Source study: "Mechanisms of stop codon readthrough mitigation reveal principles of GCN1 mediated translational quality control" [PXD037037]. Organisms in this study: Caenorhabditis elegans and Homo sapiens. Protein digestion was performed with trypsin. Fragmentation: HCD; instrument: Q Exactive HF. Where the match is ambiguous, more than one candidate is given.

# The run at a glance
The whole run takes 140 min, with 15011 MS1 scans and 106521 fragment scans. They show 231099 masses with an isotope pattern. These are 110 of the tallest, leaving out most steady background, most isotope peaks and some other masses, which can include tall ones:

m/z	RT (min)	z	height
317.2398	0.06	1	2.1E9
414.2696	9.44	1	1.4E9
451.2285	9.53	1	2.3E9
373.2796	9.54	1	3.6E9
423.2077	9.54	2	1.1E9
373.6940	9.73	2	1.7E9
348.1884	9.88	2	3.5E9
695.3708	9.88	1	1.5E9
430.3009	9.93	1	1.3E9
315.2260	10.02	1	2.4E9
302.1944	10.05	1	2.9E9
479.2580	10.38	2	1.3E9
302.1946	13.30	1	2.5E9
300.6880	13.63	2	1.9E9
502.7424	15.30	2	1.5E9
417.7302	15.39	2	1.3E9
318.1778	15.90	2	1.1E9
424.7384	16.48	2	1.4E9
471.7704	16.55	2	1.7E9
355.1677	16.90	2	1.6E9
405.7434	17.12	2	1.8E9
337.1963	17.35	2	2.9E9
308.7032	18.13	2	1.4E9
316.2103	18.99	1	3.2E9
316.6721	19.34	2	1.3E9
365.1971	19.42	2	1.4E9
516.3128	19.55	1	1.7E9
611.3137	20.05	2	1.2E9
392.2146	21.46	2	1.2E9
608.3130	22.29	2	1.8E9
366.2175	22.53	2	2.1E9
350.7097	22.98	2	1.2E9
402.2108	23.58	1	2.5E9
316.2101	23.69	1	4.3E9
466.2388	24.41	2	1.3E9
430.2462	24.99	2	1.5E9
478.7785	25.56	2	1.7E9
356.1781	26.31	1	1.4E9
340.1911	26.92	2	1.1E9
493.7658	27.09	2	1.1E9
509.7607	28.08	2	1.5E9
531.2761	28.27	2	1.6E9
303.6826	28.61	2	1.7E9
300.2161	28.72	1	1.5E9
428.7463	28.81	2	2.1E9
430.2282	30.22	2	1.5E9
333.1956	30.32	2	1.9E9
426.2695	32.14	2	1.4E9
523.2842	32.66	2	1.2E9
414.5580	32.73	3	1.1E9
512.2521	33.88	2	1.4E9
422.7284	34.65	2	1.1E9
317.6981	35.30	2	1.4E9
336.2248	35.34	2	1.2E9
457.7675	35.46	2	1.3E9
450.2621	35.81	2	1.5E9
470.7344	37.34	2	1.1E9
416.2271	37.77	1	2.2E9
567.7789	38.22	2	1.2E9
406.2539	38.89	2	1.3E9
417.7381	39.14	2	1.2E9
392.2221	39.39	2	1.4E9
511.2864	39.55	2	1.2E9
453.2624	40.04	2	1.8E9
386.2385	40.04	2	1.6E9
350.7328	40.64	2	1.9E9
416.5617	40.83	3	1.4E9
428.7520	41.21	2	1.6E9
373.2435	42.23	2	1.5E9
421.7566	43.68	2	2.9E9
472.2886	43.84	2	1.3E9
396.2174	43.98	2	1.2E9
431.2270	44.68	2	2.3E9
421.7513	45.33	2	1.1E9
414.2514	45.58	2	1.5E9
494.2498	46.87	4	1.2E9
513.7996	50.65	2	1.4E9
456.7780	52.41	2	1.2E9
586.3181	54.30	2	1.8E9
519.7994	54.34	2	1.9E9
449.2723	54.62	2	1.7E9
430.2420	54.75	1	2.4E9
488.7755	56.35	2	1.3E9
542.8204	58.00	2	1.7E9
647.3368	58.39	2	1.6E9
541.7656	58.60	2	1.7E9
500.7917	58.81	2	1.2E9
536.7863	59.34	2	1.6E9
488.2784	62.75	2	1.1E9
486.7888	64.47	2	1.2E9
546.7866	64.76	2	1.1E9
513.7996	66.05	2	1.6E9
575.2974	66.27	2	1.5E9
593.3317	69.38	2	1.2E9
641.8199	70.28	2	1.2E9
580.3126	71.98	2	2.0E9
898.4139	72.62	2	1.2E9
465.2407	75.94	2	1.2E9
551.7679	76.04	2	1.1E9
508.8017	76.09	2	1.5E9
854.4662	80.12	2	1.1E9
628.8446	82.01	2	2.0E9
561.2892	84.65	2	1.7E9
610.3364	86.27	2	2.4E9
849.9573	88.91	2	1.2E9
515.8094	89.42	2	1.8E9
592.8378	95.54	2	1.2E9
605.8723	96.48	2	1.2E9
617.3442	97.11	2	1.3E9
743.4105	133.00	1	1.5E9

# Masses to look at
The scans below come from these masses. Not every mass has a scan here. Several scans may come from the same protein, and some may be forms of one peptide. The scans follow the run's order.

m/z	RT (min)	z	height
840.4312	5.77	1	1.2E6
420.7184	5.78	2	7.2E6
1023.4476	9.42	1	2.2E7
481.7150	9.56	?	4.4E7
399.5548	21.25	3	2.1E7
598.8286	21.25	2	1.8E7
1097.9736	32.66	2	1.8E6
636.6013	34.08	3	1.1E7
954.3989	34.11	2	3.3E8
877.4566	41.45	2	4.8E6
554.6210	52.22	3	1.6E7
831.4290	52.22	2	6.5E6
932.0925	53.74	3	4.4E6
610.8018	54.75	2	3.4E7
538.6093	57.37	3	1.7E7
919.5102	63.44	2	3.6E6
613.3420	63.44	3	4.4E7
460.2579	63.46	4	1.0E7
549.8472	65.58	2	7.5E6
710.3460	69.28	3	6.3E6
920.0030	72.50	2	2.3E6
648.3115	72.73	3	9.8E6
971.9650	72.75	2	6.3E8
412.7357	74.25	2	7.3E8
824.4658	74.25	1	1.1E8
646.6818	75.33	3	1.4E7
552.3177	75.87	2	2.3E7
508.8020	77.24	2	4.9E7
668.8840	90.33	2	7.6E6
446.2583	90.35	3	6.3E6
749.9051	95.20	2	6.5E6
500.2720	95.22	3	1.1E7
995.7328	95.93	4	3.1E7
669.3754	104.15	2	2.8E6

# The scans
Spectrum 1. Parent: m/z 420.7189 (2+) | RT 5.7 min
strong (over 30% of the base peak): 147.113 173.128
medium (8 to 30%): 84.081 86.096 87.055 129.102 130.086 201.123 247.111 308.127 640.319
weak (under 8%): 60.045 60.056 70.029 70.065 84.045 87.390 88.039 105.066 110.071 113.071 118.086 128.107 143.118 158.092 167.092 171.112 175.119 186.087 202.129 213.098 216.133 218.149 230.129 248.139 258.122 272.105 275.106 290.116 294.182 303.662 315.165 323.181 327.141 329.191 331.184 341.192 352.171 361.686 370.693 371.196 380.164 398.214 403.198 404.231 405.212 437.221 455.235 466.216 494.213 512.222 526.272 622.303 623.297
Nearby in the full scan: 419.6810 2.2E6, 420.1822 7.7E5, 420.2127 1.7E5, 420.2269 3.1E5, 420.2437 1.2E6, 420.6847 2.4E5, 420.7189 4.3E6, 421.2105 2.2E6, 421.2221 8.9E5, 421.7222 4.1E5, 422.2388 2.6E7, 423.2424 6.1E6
Assignment: SINAGGH(+57.02)K
Estimated confidence: 90%
Peak identities:
60.045  a1
84.081  imm K-NH3
86.096  imm L/I
87.055  imm N
110.071  imm H
129.102  y1-H2O
130.086  y1-NH3
147.113  y1
158.092  int(NA-CO)
173.128  a2
186.087  int(NA)
201.123  b2
315.165  b3
323.181  y2-H2O
341.192  y2
380.164  int(AGGH(+57.02))
398.214  y3
455.235  y4
526.272  y5
640.319  y6

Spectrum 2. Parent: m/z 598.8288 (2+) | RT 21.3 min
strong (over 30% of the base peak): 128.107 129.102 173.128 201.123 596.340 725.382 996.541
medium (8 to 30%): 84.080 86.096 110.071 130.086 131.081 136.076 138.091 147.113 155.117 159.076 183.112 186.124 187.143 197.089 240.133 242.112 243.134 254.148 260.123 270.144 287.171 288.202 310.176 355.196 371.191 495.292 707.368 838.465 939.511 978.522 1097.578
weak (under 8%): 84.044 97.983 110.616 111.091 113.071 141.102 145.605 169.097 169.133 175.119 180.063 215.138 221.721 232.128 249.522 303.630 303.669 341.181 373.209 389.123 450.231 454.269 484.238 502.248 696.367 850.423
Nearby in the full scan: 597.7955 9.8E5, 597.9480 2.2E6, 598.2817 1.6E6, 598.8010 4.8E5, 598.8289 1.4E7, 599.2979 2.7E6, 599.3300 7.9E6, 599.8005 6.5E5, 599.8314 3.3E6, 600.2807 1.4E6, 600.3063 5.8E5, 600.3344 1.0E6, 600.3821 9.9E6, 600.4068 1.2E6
Assignment: VTGTLETK(+57.02)YK
Estimated confidence: 90%
Peak identities:
84.044  imm E-H2O
84.080  imm K-NH3
86.096  imm L/I
129.102  y1-H2O
130.086  y1-NH3
131.081  int(TG-CO)
136.076  imm Y
147.113  y1
159.076  int(TG)
173.128  a2
183.112  b2-H2O
187.143  int(TL-CO)
201.123  b2
215.138  int(TL)
240.133  b3-H2O
242.112  int(TGT-H2O)
243.134  int(LE)
260.123  int(TGT)
287.171  int(TK(+57.02))
310.176  y2
341.181  b4-H2O
373.209  int(TGTL)
450.231  int(TK(+57.02)Y)
454.269  b5-H2O
495.292  y3
596.340  y4
707.368  y5-H2O
725.382  y5
838.465  y6
939.511  y7
978.522  y8-H2O
996.541  y8
1097.578  y9

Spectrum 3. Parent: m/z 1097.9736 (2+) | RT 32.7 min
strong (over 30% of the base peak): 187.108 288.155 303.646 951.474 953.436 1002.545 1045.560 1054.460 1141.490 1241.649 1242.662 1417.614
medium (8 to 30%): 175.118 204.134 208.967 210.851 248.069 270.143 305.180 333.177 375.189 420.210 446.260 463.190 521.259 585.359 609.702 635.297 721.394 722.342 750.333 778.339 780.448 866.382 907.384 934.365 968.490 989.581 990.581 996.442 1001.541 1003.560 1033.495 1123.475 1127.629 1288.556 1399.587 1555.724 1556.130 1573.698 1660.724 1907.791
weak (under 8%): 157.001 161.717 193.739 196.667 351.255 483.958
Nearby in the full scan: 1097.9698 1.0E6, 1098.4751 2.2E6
Assignment: TK(+58.01)SC(+57.02)SGVEFSTSGSSNTDTGK
Estimated confidence: 75%
Lower-ranked matches: another sequence or form (confidence 25%)
Peak identities:
187.108  y2-NH3
204.134  y2
248.069  int(SC(+57.02))
270.143  b2-H2O
288.155  b2
305.180  y3
375.189  b3
420.210  y4
521.259  y5
635.297  y6
722.342  y7
750.333  y15-NH3++
778.339  b7
866.382  y9
907.384  b8
1054.460  b9
1123.475  b10-H2O
1141.490  b10
1288.556  y13
1399.587  y14-H2O
1417.614  y14
1573.698  y16
1660.724  y17
1907.791  y19

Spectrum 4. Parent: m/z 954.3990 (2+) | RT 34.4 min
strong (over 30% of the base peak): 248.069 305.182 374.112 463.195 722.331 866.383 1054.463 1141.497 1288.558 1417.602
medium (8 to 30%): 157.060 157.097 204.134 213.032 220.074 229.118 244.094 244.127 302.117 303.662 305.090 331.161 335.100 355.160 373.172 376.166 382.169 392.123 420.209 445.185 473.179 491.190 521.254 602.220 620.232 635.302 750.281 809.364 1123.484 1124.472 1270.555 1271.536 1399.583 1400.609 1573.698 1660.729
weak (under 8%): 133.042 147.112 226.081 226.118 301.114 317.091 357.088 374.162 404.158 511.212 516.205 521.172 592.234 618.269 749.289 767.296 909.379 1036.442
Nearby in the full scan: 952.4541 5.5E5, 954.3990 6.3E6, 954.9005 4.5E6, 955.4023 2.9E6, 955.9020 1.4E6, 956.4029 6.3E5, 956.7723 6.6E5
Assignment: SC(+57.02)SGVEFSTSGSSNTDTGK
Estimated confidence: 99%
Peak identities:
133.042  imm C(cam)
147.112  y1
157.097  int(GV)
204.134  y2
220.074  a2
226.118  int(SGV-H2O)
229.118  int(VE)
244.127  int(SGV)
248.069  b2
305.090  int(C(+57.02)SG)
305.182  y3
317.091  b3-H2O
335.100  b3
373.172  int(SGVE)
374.112  b4-H2O
392.123  b4
404.158  int(C(+57.02)SGV)
420.209  y4
463.195  a5
473.179  b5-H2O
491.190  b5
521.254  y5
592.234  a6
602.220  b6-H2O
618.269  y6-NH3
620.232  b6
635.302  y6
722.331  y7
749.289  b7-H2O
767.296  b7
809.364  y8
866.383  y9
1036.442  y11-H2O
1054.463  y11
1123.484  y12-H2O
1124.472  y12-NH3
1141.497  y12
1270.555  y13-H2O
1271.536  y13-NH3
1288.558  y13
1399.583  y14-H2O
1417.602  y14
1573.698  y16
1660.729  y17

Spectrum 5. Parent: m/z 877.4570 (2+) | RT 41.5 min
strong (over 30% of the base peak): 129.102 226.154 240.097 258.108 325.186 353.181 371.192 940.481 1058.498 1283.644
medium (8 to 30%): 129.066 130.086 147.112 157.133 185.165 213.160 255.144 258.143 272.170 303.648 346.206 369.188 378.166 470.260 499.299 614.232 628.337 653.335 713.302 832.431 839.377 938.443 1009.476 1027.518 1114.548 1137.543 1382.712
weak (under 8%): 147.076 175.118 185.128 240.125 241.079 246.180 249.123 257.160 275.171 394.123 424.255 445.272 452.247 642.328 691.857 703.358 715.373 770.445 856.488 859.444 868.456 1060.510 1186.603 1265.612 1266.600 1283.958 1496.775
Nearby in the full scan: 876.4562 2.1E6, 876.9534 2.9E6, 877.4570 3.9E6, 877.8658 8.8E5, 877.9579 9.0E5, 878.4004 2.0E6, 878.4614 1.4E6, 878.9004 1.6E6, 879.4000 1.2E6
Assignment: QEIVNRVQNPRDER selected as M+1
Estimated confidence: 30%
Lower-ranked matches: another sequence or form (confidence 70%)
Peak identities:
175.118  y1
240.097  b2-H2O
241.079  b2-NH3
258.108  b2
353.181  b3-H2O
369.188  int(PRD)
371.192  b3
452.247  b4-H2O
470.260  b4
642.328  y10++
691.857  y11++
868.456  prec-NH3++
1283.644  y10
1382.712  y11

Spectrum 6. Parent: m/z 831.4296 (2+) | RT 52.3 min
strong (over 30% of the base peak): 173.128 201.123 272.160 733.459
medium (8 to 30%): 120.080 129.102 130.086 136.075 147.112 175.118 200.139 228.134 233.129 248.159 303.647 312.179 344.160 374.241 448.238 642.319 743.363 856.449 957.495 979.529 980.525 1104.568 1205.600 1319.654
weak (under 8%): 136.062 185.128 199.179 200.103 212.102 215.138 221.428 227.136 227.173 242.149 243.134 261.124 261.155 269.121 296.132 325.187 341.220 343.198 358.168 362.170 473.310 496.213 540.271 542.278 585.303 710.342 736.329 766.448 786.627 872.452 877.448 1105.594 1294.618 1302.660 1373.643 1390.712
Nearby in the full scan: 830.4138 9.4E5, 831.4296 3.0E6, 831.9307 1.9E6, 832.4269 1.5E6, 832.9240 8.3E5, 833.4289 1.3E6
Assignment: SLAANTFTITGHAETK
Estimated confidence: 99%
Peak identities:
120.080  imm F
129.102  y1-H2O
130.086  y1-NH3
147.112  y1
173.128  a2
185.128  int(LA)
201.123  b2
215.138  int(TI)
248.159  y2
272.160  b3
296.132  int(TGH)
325.187  b4-H2O
343.198  b4
448.238  y4
540.271  b6-H2O
585.303  y5
642.319  y6
743.363  y7
856.449  y8
957.495  y9
1104.568  y10
1205.600  y11
1319.654  y12
1390.712  y13

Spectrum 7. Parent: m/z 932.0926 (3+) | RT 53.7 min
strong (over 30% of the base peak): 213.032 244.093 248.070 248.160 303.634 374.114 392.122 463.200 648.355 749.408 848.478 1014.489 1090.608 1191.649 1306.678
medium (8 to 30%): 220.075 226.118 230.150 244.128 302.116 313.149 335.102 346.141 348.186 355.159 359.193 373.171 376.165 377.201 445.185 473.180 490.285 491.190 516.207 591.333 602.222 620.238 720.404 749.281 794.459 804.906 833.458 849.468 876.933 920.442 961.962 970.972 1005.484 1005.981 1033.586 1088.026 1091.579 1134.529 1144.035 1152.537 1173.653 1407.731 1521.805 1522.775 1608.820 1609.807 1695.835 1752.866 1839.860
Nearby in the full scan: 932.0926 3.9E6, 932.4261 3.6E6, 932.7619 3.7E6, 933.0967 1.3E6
Against scan 4, this peptide measures about 886.47 Da heavier. Shared peaks include that scan's b2, b3, b4, b5 and b6. Shifted by that mass: that scan's y1 to 1033.586 (y9 here), y2 to 1090.608 (y10 here), y3 to 1191.649 (y11 here), y4 to 1306.678 (y12 here), y5 to 1407.731 (y13 here).
Assignment: SC(+57.02)SGVEFSTSGSSNTDTGK(+57.02)VTGTLETK
Estimated confidence: 90%
Peak identities:
220.075  a2
226.118  int(SGV-H2O)
230.150  y2-H2O
244.128  int(SGV)
248.070  b2
248.160  y2
335.102  b3
359.193  y3-H2O
373.171  int(SGVE)
374.114  b4-H2O
377.201  y3
392.122  b4
473.180  b5-H2O
490.285  y4
491.190  b5
591.333  y5
602.222  b6-H2O
620.238  b6
648.355  y6
749.281  b7-H2O
749.408  y7
804.906  y15++
848.478  y8
876.933  y17++
920.442  y18++
961.962  y19-H2O++
970.972  y19++
1005.484  y20-H2O++
1005.981  y20-NH3++
1014.489  y20++
1033.586  y9
1088.026  y21++
1090.608  y10
1144.035  y22-NH3++
1152.537  y22++
1173.653  y11-H2O
1191.649  y11
1306.678  y12
1407.731  y13
1608.820  y15
1695.835  y16
1752.866  y17

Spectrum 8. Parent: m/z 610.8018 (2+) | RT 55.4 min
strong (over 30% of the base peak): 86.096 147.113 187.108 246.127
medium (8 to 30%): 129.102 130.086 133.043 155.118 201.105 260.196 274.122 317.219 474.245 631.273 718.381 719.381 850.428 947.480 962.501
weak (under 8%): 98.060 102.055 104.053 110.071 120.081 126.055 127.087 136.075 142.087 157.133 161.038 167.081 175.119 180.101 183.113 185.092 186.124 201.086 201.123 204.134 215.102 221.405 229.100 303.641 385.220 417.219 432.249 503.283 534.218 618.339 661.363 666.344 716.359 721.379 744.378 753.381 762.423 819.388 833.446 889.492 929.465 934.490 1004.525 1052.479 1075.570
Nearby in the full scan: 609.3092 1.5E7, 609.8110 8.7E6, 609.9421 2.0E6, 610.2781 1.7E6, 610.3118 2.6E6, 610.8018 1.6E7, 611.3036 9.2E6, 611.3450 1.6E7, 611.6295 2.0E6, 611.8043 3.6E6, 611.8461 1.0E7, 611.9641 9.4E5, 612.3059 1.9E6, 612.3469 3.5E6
Assignment: C(+57.02)IPPSYADLGK
Estimated confidence: 99%
Peak identities:
86.096  imm L/I
129.102  y1-H2O
130.086  y1-NH3
133.043  a1
136.075  imm Y
147.113  y1
167.081  int(PS-H2O)
185.092  int(PS)
186.124  y2-H2O
187.108  y2-NH3
204.134  y2
246.127  a2
274.122  b2
317.219  y3
432.249  y4
474.245  y9++
503.283  y5
534.218  int(PSYAD)
631.273  int(PPSYAD)
666.344  y6
753.381  y7
850.428  y8
929.465  y9-H2O
947.480  y9
Likely also present: RLDYITAEIK, 2+, precursor 611.34. Ions: y2 260.196, b3 385.220, b5 661.363, b7 833.446, b8 962.501

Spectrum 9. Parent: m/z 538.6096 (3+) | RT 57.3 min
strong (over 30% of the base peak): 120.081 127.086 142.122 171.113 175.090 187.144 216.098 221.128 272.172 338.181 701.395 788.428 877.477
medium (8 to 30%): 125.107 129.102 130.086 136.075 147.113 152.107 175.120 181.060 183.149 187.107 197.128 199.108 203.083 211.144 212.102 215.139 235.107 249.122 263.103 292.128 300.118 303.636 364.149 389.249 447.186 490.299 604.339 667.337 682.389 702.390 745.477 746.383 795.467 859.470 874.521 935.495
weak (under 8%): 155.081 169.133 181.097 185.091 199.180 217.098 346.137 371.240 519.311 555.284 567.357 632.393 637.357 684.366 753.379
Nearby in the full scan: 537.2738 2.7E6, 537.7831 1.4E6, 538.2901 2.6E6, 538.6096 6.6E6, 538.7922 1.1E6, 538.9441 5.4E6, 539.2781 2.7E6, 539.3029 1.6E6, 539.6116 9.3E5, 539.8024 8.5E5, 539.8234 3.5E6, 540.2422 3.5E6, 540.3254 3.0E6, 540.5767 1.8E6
Assignment: LTFDTTFSPNTGK(+57.02)K
Estimated confidence: 75%
Lower-ranked matches: another sequence or form (confidence 25%)
Peak identities:
120.081  imm F
129.102  y1-H2O
130.086  y1-NH3
147.113  y1
187.144  a2
197.128  b2-H2O
215.139  b2
346.137  int(TFD-H2O)
364.149  int(TFD)
371.240  y3-H2O
389.249  y3
490.299  y4
555.284  int(PNTGK(+57.02))
604.339  y5
684.366  y6-NH3
701.395  y6
788.428  y7
935.495  y8

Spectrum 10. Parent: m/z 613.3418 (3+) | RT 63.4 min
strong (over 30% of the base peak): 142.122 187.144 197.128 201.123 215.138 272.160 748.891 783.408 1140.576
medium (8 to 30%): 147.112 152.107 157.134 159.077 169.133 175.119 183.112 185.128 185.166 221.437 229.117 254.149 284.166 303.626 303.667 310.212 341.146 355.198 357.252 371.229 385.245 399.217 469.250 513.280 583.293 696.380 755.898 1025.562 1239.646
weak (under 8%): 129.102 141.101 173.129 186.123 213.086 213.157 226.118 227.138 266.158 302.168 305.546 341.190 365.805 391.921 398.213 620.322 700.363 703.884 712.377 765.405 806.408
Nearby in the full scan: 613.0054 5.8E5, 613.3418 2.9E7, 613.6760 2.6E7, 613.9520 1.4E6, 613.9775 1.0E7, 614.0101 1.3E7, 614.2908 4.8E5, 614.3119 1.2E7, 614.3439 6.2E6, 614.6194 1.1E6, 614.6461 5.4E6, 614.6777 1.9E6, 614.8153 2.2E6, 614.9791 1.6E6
Assignment: LTLSALVDGK(+57.02)SINAGGHK
Estimated confidence: 75%
Lower-ranked matches: another sequence or form (confidence 25%)
Peak identities:
129.102  y1-H2O
147.112  y1
157.134  int(AL-CO)
159.077  int(SA)
173.129  int(LS-CO)
183.112  int(LS-H2O)
185.128  int(AL)
187.144  a2
197.128  b2-H2O
201.123  int(LS)
215.138  b2
254.149  int(LSA-H2O)
266.158  y2-H2O
272.160  int(LSA)
302.168  int(TLS)
310.212  b3-H2O
341.190  y3
371.229  int(SALV)
385.245  int(LSAL)
398.213  y4
469.250  y5
513.280  y10++
583.293  y6
620.322  y12++
696.380  y7
712.377  y14++
755.898  y15++
765.405  y8-H2O
783.408  y8
1140.576  y11
1239.646  y12

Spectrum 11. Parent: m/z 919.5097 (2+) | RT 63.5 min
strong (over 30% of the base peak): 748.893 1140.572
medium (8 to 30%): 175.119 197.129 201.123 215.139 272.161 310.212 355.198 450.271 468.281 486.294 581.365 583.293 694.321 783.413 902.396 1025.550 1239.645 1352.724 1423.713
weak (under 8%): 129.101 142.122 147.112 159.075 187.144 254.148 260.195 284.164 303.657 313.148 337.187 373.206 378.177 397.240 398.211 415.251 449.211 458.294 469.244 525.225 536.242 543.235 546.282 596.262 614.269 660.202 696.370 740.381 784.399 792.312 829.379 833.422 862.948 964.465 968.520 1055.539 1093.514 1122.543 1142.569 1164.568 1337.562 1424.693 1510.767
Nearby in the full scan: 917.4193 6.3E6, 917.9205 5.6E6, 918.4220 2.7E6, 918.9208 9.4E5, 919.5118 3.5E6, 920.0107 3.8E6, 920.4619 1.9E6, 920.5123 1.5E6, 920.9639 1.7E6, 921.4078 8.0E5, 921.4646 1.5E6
Assignment: LTLSALVDGK(+57.02)SINAGGHK
Estimated confidence: 90%
Peak identities:
129.101  y1-H2O
147.112  y1
159.075  int(SA)
187.144  a2
197.129  b2-H2O
201.123  int(LS)
215.139  b2
254.148  int(LSA-H2O)
272.161  int(LSA)
310.212  b3-H2O
373.206  int(TLSA)
397.240  b4-H2O
398.211  y4
415.251  b4
458.294  a5
468.281  b5-H2O
469.244  y5
486.294  b5
581.365  b6-H2O
583.293  y6
696.370  y7
783.413  y8
968.520  y9
1025.550  y10
1122.543  y11-H2O
1140.572  y11
1239.645  y12
1352.724  y13
1510.767  y15

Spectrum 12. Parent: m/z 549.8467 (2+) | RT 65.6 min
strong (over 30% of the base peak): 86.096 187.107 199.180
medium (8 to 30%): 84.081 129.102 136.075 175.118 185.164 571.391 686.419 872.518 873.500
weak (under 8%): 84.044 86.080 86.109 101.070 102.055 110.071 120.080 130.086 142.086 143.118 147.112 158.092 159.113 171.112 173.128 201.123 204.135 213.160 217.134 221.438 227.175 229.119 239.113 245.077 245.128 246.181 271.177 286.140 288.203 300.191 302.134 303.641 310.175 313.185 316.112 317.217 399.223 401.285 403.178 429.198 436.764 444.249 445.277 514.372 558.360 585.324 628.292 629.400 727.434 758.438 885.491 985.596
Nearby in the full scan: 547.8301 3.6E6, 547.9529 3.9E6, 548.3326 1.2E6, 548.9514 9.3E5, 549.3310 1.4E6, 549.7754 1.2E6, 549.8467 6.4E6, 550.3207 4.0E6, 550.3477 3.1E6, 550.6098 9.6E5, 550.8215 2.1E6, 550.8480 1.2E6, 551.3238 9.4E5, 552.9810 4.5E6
Assignment: LIK(+58.01)DGLIIR
Estimated confidence: 75%
Lower-ranked matches: another sequence or form (confidence 25%)
Peak identities:
86.096  imm L/I
143.118  int(GL-CO)
158.092  y1-NH3
171.112  int(GL)
175.118  y1
199.180  a2
227.175  b2
271.177  y2-NH3
286.140  int(DGL)
288.203  y2
300.191  int(IK(+58.01))
302.134  int(K(+58.01)D)
399.223  int(DGLI)
401.285  y3
436.764  y7++
514.372  y4
571.391  y5
585.324  b5
686.419  y6
872.518  y7
985.596  y8

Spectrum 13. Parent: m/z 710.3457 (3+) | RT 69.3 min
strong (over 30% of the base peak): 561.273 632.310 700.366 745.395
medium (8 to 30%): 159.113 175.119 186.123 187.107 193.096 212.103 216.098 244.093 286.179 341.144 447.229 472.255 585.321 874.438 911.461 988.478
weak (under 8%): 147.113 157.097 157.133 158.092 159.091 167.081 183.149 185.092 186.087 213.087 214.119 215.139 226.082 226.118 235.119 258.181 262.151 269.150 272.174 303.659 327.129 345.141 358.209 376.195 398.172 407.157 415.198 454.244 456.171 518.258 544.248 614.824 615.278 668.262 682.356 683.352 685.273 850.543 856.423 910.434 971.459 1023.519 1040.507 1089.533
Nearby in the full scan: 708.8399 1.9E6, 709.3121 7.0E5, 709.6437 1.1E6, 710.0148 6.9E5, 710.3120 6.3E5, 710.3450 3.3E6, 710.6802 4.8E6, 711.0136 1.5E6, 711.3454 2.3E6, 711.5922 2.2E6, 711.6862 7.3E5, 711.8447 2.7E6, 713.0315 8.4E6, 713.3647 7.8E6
Assignment: K(+58.01)VWLDPNETNEIANANSR
Estimated confidence: 75%
Lower-ranked matches: another sequence or form (confidence 25%)
Peak identities:
158.092  y1-NH3
159.091  imm W
159.113  a1
175.119  y1
185.092  int(DP-CO)
186.087  int(AN)
212.103  int(PN)
213.087  int(DP)
216.098  int(TN)
226.082  int(NE-H2O)
244.093  int(NE)
258.181  a2
262.151  y2
269.150  b2-NH3
286.179  b2
327.129  int(DPN)
341.144  int(PNE)
345.141  int(NET)
376.195  y3
415.198  int(WLD)
447.229  y4
454.244  b3-H2O
456.171  int(DPNE)
472.255  b3
544.248  y5-NH3
561.273  y5
615.278  y6-NH3
632.310  y6
682.356  b5-H2O
700.366  b5
745.395  y7
856.423  y8-H2O
874.438  y8
911.461  b7
971.459  y9-NH3
988.478  y9
1040.507  b8
1089.533  y10

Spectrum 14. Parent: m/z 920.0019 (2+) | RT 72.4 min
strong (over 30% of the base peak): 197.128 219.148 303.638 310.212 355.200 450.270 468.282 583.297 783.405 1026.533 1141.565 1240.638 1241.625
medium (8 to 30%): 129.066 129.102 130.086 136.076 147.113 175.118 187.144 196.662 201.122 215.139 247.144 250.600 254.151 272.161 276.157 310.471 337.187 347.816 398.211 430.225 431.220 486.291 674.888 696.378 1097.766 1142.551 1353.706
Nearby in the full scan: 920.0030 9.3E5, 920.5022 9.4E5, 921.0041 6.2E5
Against scan 11, this peptide measures about 0.98 Da heavier. Recurring here: scan 11's b2, b5, y1, y4, y6, y7 and y8. Shifted by that mass: that scan's y10 to 1026.533, y11 to 1141.565, y12 to 1240.638, y13 to 1353.706.
Assignment: LTLSALVDGK(+58.01)SINAGGHK
Estimated confidence: 75%
Lower-ranked matches: another sequence or form (confidence 25%)
Peak identities:
129.066  int(AG)
129.102  y1-H2O
130.086  y1-NH3
147.113  y1
187.144  a2
197.128  b2-H2O
201.122  int(LS)
215.139  b2
254.151  int(LSA-H2O)
272.161  int(LSA)
310.212  b3-H2O
398.211  y4
468.282  b5-H2O
486.291  b5
583.297  y6
696.378  y7
783.405  y8
1026.533  y10
1141.565  y11
1240.638  y12
1353.706  y13

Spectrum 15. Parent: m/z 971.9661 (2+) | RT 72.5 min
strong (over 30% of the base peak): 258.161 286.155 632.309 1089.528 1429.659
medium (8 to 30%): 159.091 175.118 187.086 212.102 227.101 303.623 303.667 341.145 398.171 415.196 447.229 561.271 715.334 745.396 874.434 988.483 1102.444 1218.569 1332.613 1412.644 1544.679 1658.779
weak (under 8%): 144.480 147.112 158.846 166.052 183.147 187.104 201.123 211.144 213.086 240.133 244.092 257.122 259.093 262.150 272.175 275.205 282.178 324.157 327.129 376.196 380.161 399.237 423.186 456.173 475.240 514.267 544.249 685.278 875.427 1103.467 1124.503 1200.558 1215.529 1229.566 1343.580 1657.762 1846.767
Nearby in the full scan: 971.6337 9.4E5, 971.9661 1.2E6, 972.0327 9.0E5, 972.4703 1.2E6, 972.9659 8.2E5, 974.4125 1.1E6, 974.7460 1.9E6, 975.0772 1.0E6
Assignment: VWLDPNETNEIANANSR
Estimated confidence: 99%
Peak identities:
159.091  imm W
175.118  y1
212.102  int(PN)
213.086  int(DP)
244.092  int(NE)
257.122  int(ANA)
258.161  a2
262.150  y2
286.155  b2
327.129  int(DPN)
341.145  int(PNE)
376.196  y3
399.237  b3
415.196  int(WLD)
447.229  y4
456.173  int(DPNE)
514.267  b4
544.249  y5-NH3
561.271  y5
632.309  y6
685.278  int(PNETNE)
715.334  y13++
745.396  y7
874.434  y8
988.483  y9
1089.528  y10
1200.558  y11-H2O
1218.569  y11
1332.613  y12
1412.644  y13-NH3
1429.659  y13
1544.679  y14
1657.762  y15
1658.779  y15 iso1

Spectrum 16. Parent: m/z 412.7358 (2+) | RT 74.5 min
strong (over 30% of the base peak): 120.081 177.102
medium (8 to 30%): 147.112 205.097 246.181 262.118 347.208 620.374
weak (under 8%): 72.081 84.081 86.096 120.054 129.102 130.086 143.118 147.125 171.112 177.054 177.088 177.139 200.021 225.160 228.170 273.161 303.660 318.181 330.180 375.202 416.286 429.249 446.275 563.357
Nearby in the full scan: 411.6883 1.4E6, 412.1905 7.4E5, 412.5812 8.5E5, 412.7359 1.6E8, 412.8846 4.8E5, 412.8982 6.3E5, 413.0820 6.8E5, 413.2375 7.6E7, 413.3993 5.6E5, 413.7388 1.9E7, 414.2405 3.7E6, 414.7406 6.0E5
Assignment: GFGFGLVK
Estimated confidence: 98%
Peak identities:
72.081  imm V
84.081  imm K-NH3
86.096  imm L/I
120.081  imm F
129.102  y1-H2O
130.086  y1-NH3
143.118  int(GL-CO)
147.112  y1
171.112  int(GL)
177.102  a2
205.097  b2
228.170  y2-H2O
246.181  y2
262.118  b3
318.181  int(FGL)
375.202  int(GFGL)
416.286  y4
563.357  y5
620.374  y6

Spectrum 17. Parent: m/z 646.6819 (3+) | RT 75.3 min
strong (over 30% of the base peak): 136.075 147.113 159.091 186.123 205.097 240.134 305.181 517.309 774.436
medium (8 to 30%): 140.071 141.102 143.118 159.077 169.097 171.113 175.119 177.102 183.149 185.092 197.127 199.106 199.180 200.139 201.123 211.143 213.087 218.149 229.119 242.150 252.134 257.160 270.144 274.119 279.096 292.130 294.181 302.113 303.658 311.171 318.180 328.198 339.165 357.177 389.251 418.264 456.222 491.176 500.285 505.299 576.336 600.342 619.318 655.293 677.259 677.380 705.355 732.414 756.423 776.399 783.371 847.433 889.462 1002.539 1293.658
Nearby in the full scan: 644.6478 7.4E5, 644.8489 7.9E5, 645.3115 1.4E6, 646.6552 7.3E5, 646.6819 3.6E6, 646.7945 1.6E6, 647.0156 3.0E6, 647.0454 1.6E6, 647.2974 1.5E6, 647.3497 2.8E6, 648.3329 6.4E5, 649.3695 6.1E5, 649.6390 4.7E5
Assignment: FGIAAK(+57.02)YQLDPTASISAK
Estimated confidence: 75%
Lower-ranked matches: another sequence or form (confidence 25%)
Peak identities:
136.075  imm Y
143.118  int(GI-CO)
147.113  y1
159.077  int(AS)
171.113  int(GI)
177.102  a2
185.092  int(DP-CO)
199.106  int(PT)
200.139  y2-H2O
201.123  y2-NH3
205.097  b2
213.087  int(DP)
218.149  y2
229.119  int(LD)
242.150  int(QL)
252.134  int(PTA-H2O)
257.160  int(AK(+57.02))
270.144  int(PTA)
292.130  int(YQ)
305.181  y3
318.180  b3
328.198  int(AAK(+57.02))
357.177  int(QLD)
418.264  y4
505.299  y5
576.336  y6
677.380  y7
756.423  y8-H2O
774.436  y8
889.462  y9
1002.539  y10
1293.658  y12

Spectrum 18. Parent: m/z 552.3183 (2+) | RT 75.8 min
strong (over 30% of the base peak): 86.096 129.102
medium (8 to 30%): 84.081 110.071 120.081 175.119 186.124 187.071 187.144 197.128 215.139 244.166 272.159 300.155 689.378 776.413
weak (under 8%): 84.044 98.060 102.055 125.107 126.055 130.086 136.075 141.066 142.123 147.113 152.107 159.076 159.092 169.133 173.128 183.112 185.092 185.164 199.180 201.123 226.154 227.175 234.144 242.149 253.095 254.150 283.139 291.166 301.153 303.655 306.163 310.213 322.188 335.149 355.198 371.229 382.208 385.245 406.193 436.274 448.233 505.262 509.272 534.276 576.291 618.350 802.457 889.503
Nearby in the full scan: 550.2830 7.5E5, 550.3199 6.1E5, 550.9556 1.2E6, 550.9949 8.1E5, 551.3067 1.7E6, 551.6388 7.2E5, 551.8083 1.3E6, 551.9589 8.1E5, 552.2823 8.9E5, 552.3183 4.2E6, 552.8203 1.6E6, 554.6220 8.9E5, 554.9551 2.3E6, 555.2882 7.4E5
Compared with scan 11, the neutral mass is about 734.38 Da lighter. Recurring here: that scan's b2. Shifted by that mass: scan 11's y9 to 234.144 (y2 here), y10 to 291.166 (y3 here), y11 to 406.193 (y4 here), y12 to 505.262 (y5 here), y13 to 618.350 (y6 here).
Assignment: LTLSALVDGKS
Estimated confidence: 99%
Peak identities:
84.081  imm K-NH3
86.096  imm L/I
141.066  int(SA-H2O)
159.076  int(SA)
173.128  int(LS-CO)
183.112  int(LS-H2O)
186.124  int(GK)
187.144  a2
197.128  b2-H2O
201.123  int(LS)
215.139  b2
234.144  y2
254.150  int(LSA-H2O)
272.159  int(LSA)
291.166  y3
301.153  int(DGK)
310.213  b3-H2O
371.229  int(SALV)
385.245  int(LSAL)
406.193  y4
505.262  y5
618.350  y6
689.378  y7
776.413  y8
889.503  y9

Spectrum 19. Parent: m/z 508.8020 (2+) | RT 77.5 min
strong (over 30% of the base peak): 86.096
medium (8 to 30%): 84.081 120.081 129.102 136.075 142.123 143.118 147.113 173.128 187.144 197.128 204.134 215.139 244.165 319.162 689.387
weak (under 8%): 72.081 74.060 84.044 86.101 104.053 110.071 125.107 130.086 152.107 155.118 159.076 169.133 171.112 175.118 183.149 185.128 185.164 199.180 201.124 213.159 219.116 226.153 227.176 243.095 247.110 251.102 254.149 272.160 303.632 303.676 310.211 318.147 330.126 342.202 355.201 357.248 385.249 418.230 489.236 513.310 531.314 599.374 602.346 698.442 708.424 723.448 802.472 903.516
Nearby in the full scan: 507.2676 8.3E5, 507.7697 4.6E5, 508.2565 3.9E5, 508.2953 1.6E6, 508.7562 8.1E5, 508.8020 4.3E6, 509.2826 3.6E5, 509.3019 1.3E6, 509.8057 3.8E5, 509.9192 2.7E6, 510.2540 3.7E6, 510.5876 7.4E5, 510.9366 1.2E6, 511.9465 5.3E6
Compared with scan 18, the neutral mass is about 87.03 Da lighter. The peaks in common include scan 18's b2. Moved by the same mass: scan 18's y2 to 147.113 (y1 here), y3 to 204.134 (y2 here), y4 to 319.162 (y3 here), y5 to 418.230 (y4 here), y6 to 531.314 (y5 here).
Assignment: LTLSALVDGK
Estimated confidence: 99%
Peak identities:
72.081  imm V
74.060  imm T
84.081  imm K-NH3
86.096  imm L/I
129.102  y1-H2O
130.086  y1-NH3
147.113  y1
159.076  int(SA)
173.128  int(LS-CO)
185.128  int(AL)
185.164  int(LV-CO)
187.144  a2
197.128  b2-H2O
201.124  int(LS)
204.134  y2
213.159  int(LV)
215.139  b2
254.149  int(LSA-H2O)
272.160  int(LSA)
310.211  b3-H2O
319.162  y3
418.230  y4
513.310  y5-H2O
531.314  y5
599.374  b6
602.346  y6
689.387  y7
698.442  b7
802.472  y8
903.516  y9

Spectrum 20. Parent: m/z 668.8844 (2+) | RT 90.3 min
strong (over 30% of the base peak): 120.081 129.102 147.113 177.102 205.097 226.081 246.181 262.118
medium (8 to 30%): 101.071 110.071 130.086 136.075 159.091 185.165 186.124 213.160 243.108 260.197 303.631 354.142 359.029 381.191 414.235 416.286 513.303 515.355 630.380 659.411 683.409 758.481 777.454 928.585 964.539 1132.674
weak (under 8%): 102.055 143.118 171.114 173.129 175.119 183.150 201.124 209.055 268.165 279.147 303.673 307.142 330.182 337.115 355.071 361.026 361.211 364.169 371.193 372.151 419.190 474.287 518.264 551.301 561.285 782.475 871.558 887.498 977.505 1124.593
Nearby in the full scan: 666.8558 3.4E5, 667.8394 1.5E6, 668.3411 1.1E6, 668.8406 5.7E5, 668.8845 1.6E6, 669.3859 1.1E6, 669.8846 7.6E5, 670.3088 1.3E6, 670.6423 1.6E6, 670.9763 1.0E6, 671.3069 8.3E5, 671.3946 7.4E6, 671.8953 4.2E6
Against scan 16, the neutral mass is about 512.30 Da heavier. The peaks in common include that scan's b2, b3, y1 and y2. Moved by the same mass: that scan's y4 to 928.585 (y8 here), y6 to 1132.674 (y10 here).
Assignment: GFGFGLVK(+57.02)LDVK
Estimated confidence: 90%
Peak identities:
120.081  imm F
129.102  y1-H2O
130.086  y1-NH3
143.118  int(GL-CO)
147.113  y1
171.114  int(GL)
177.102  a2
185.165  int(LV-CO)
205.097  b2
213.160  int(LV)
246.181  y2
262.118  b3
361.211  y3
414.235  int(K(+57.02)LD)
474.287  y4
513.303  int(VK(+57.02)LD)
561.285  b6-H2O
659.411  y5
758.481  y6
871.558  y7
928.585  y8
1132.674  y10

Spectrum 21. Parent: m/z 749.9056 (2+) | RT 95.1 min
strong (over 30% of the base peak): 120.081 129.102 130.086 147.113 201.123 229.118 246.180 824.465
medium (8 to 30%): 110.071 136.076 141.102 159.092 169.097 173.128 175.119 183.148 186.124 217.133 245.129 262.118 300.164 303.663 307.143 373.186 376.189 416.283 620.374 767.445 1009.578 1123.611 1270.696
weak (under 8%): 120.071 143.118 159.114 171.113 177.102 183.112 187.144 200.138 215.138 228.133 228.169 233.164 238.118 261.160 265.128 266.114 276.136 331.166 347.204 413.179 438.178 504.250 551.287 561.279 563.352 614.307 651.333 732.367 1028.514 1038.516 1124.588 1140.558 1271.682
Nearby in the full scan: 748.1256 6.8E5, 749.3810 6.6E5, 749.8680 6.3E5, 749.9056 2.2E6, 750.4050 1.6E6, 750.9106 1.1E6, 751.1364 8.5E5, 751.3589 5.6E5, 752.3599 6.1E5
Compared with scan 16, the neutral mass is about 674.34 Da heavier. Shared peaks include scan 16's y1, y2, y4, y5 and y6.
Assignment: DIFNK(+57.02)GFGFGLVK
Estimated confidence: 90%
Peak identities:
120.081  imm F
129.102  y1-H2O
130.086  y1-NH3
143.118  int(GL-CO)
147.113  y1
171.113  int(GL)
201.123  a2
228.169  y2-H2O
229.118  b2
233.164  int(IF-CO)
246.180  y2
261.160  int(IF)
262.118  int(FN)
300.164  int(NK(+57.02))
376.189  b3
416.283  y4
563.352  y5
620.374  y6
732.367  b6
767.445  y7
824.465  y8
1009.578  y9
1123.611  y10
1140.558  b10
1270.696  y11

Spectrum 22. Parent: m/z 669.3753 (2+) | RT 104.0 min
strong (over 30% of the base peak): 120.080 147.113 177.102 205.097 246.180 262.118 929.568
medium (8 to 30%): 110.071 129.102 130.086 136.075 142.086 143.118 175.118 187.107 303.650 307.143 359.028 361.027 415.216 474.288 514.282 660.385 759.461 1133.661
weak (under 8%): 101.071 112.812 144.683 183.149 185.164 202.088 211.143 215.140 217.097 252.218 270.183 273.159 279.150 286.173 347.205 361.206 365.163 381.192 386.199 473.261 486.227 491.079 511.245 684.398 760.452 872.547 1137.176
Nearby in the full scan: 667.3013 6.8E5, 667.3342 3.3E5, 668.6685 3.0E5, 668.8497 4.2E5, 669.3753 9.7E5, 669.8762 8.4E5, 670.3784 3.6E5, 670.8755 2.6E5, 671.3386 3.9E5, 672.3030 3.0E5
Compared with scan 20, the neutral mass is about 0.98 Da heavier. Shared peaks include scan 20's b2, b3, y1, y2, y3 and y4. Moved by the same mass: scan 20's y5 to 660.385, y6 to 759.461, y7 to 872.547, y8 to 929.568, y10 to 1133.661.
Assignment: GFGFGLVK(+58.01)LDVK
Estimated confidence: 75%
Lower-ranked matches: another sequence or form (confidence 25%)
Peak identities:
120.080  imm F
129.102  y1-H2O
130.086  y1-NH3
147.113  y1
177.102  a2
205.097  b2
246.180  y2
262.118  b3
270.183  int(GLV)
286.173  int(VK(+58.01))
361.206  y3
415.216  int(K(+58.01)LD)
474.288  y4
514.282  int(VK(+58.01)LD)
660.385  y5
759.461  y6
872.547  y7
929.568  y8
1133.661  y10

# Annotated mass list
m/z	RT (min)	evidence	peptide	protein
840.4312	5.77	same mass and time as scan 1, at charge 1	SINAGGH(+57.02)K	VDAC2
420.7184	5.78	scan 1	SINAGGH(+57.02)K	VDAC2
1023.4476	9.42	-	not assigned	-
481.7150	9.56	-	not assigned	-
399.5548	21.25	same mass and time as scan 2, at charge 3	VTGTLETK(+57.02)YK	VDAC2
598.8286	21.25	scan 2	VTGTLETK(+57.02)YK	VDAC2
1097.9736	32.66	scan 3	TK(+58.01)SC(+57.02)SGVEFSTSGSSNTDTGK (uncertain)	VDAC2, if the peptide is right
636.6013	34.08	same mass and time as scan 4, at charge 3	SC(+57.02)SGVEFSTSGSSNTDTGK	VDAC2
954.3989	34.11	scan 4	SC(+57.02)SGVEFSTSGSSNTDTGK	VDAC2
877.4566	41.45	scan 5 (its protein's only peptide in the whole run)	QEIVNRVQNPRDER selected as M+1 (only a guess)	CREBRF, if the peptide is right (rests on one peptide)
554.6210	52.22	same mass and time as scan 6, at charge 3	SLAANTFTITGHAETK	BTF3
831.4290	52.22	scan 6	SLAANTFTITGHAETK	BTF3
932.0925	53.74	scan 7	SC(+57.02)SGVEFSTSGSSNTDTGK(+57.02)VTGTLETK	VDAC2
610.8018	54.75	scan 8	C(+57.02)IPPSYADLGK	VDAC2
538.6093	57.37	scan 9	LTFDTTFSPNTGK(+57.02)K (uncertain)	VDAC2, if the peptide is right
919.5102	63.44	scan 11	LTLSALVDGK(+57.02)SINAGGHK	VDAC2
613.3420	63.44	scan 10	LTLSALVDGK(+57.02)SINAGGHK (uncertain)	VDAC2, if the peptide is right
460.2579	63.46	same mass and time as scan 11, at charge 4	LTLSALVDGK(+57.02)SINAGGHK	VDAC2
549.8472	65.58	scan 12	LIK(+58.01)DGLIIR (uncertain)	RPL19, if the peptide is right
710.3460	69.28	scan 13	K(+58.01)VWLDPNETNEIANANSR (uncertain)	RPL19, if the peptide is right
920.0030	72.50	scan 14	LTLSALVDGK(+58.01)SINAGGHK (uncertain)	VDAC2, if the peptide is right
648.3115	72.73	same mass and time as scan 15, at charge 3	VWLDPNETNEIANANSR	RPL19
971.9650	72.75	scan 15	VWLDPNETNEIANANSR	RPL19
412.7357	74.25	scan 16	GFGFGLVK	VDAC2
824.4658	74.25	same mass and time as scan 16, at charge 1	GFGFGLVK	VDAC2
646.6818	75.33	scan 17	FGIAAK(+57.02)YQLDPTASISAK (uncertain)	VDAC2, if the peptide is right
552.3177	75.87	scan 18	LTLSALVDGKS	VDAC2
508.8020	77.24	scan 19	LTLSALVDGK	VDAC2
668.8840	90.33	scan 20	GFGFGLVK(+57.02)LDVK	VDAC2
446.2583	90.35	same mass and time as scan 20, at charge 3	GFGFGLVK(+57.02)LDVK	VDAC2
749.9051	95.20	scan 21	DIFNK(+57.02)GFGFGLVK	VDAC2
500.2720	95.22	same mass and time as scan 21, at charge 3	DIFNK(+57.02)GFGFGLVK	VDAC2
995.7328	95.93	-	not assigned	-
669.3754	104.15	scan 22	GFGFGLVK(+58.01)LDVK (uncertain)	VDAC2, if the peptide is right

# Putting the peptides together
- Scans 1, 2, 4, 7, 8, 11, 16, 18, 19, 20 and 21: 11 peptides of Non-selective voltage-gated ion channel VDAC2 (VDAC2, P45880, Homo sapiens). These scans cover residues 13-23, 27-43, 46-74 and 268-285 of its 294 residues. Scans 3, 9, 10, 14, 17 and 22 may belong here too.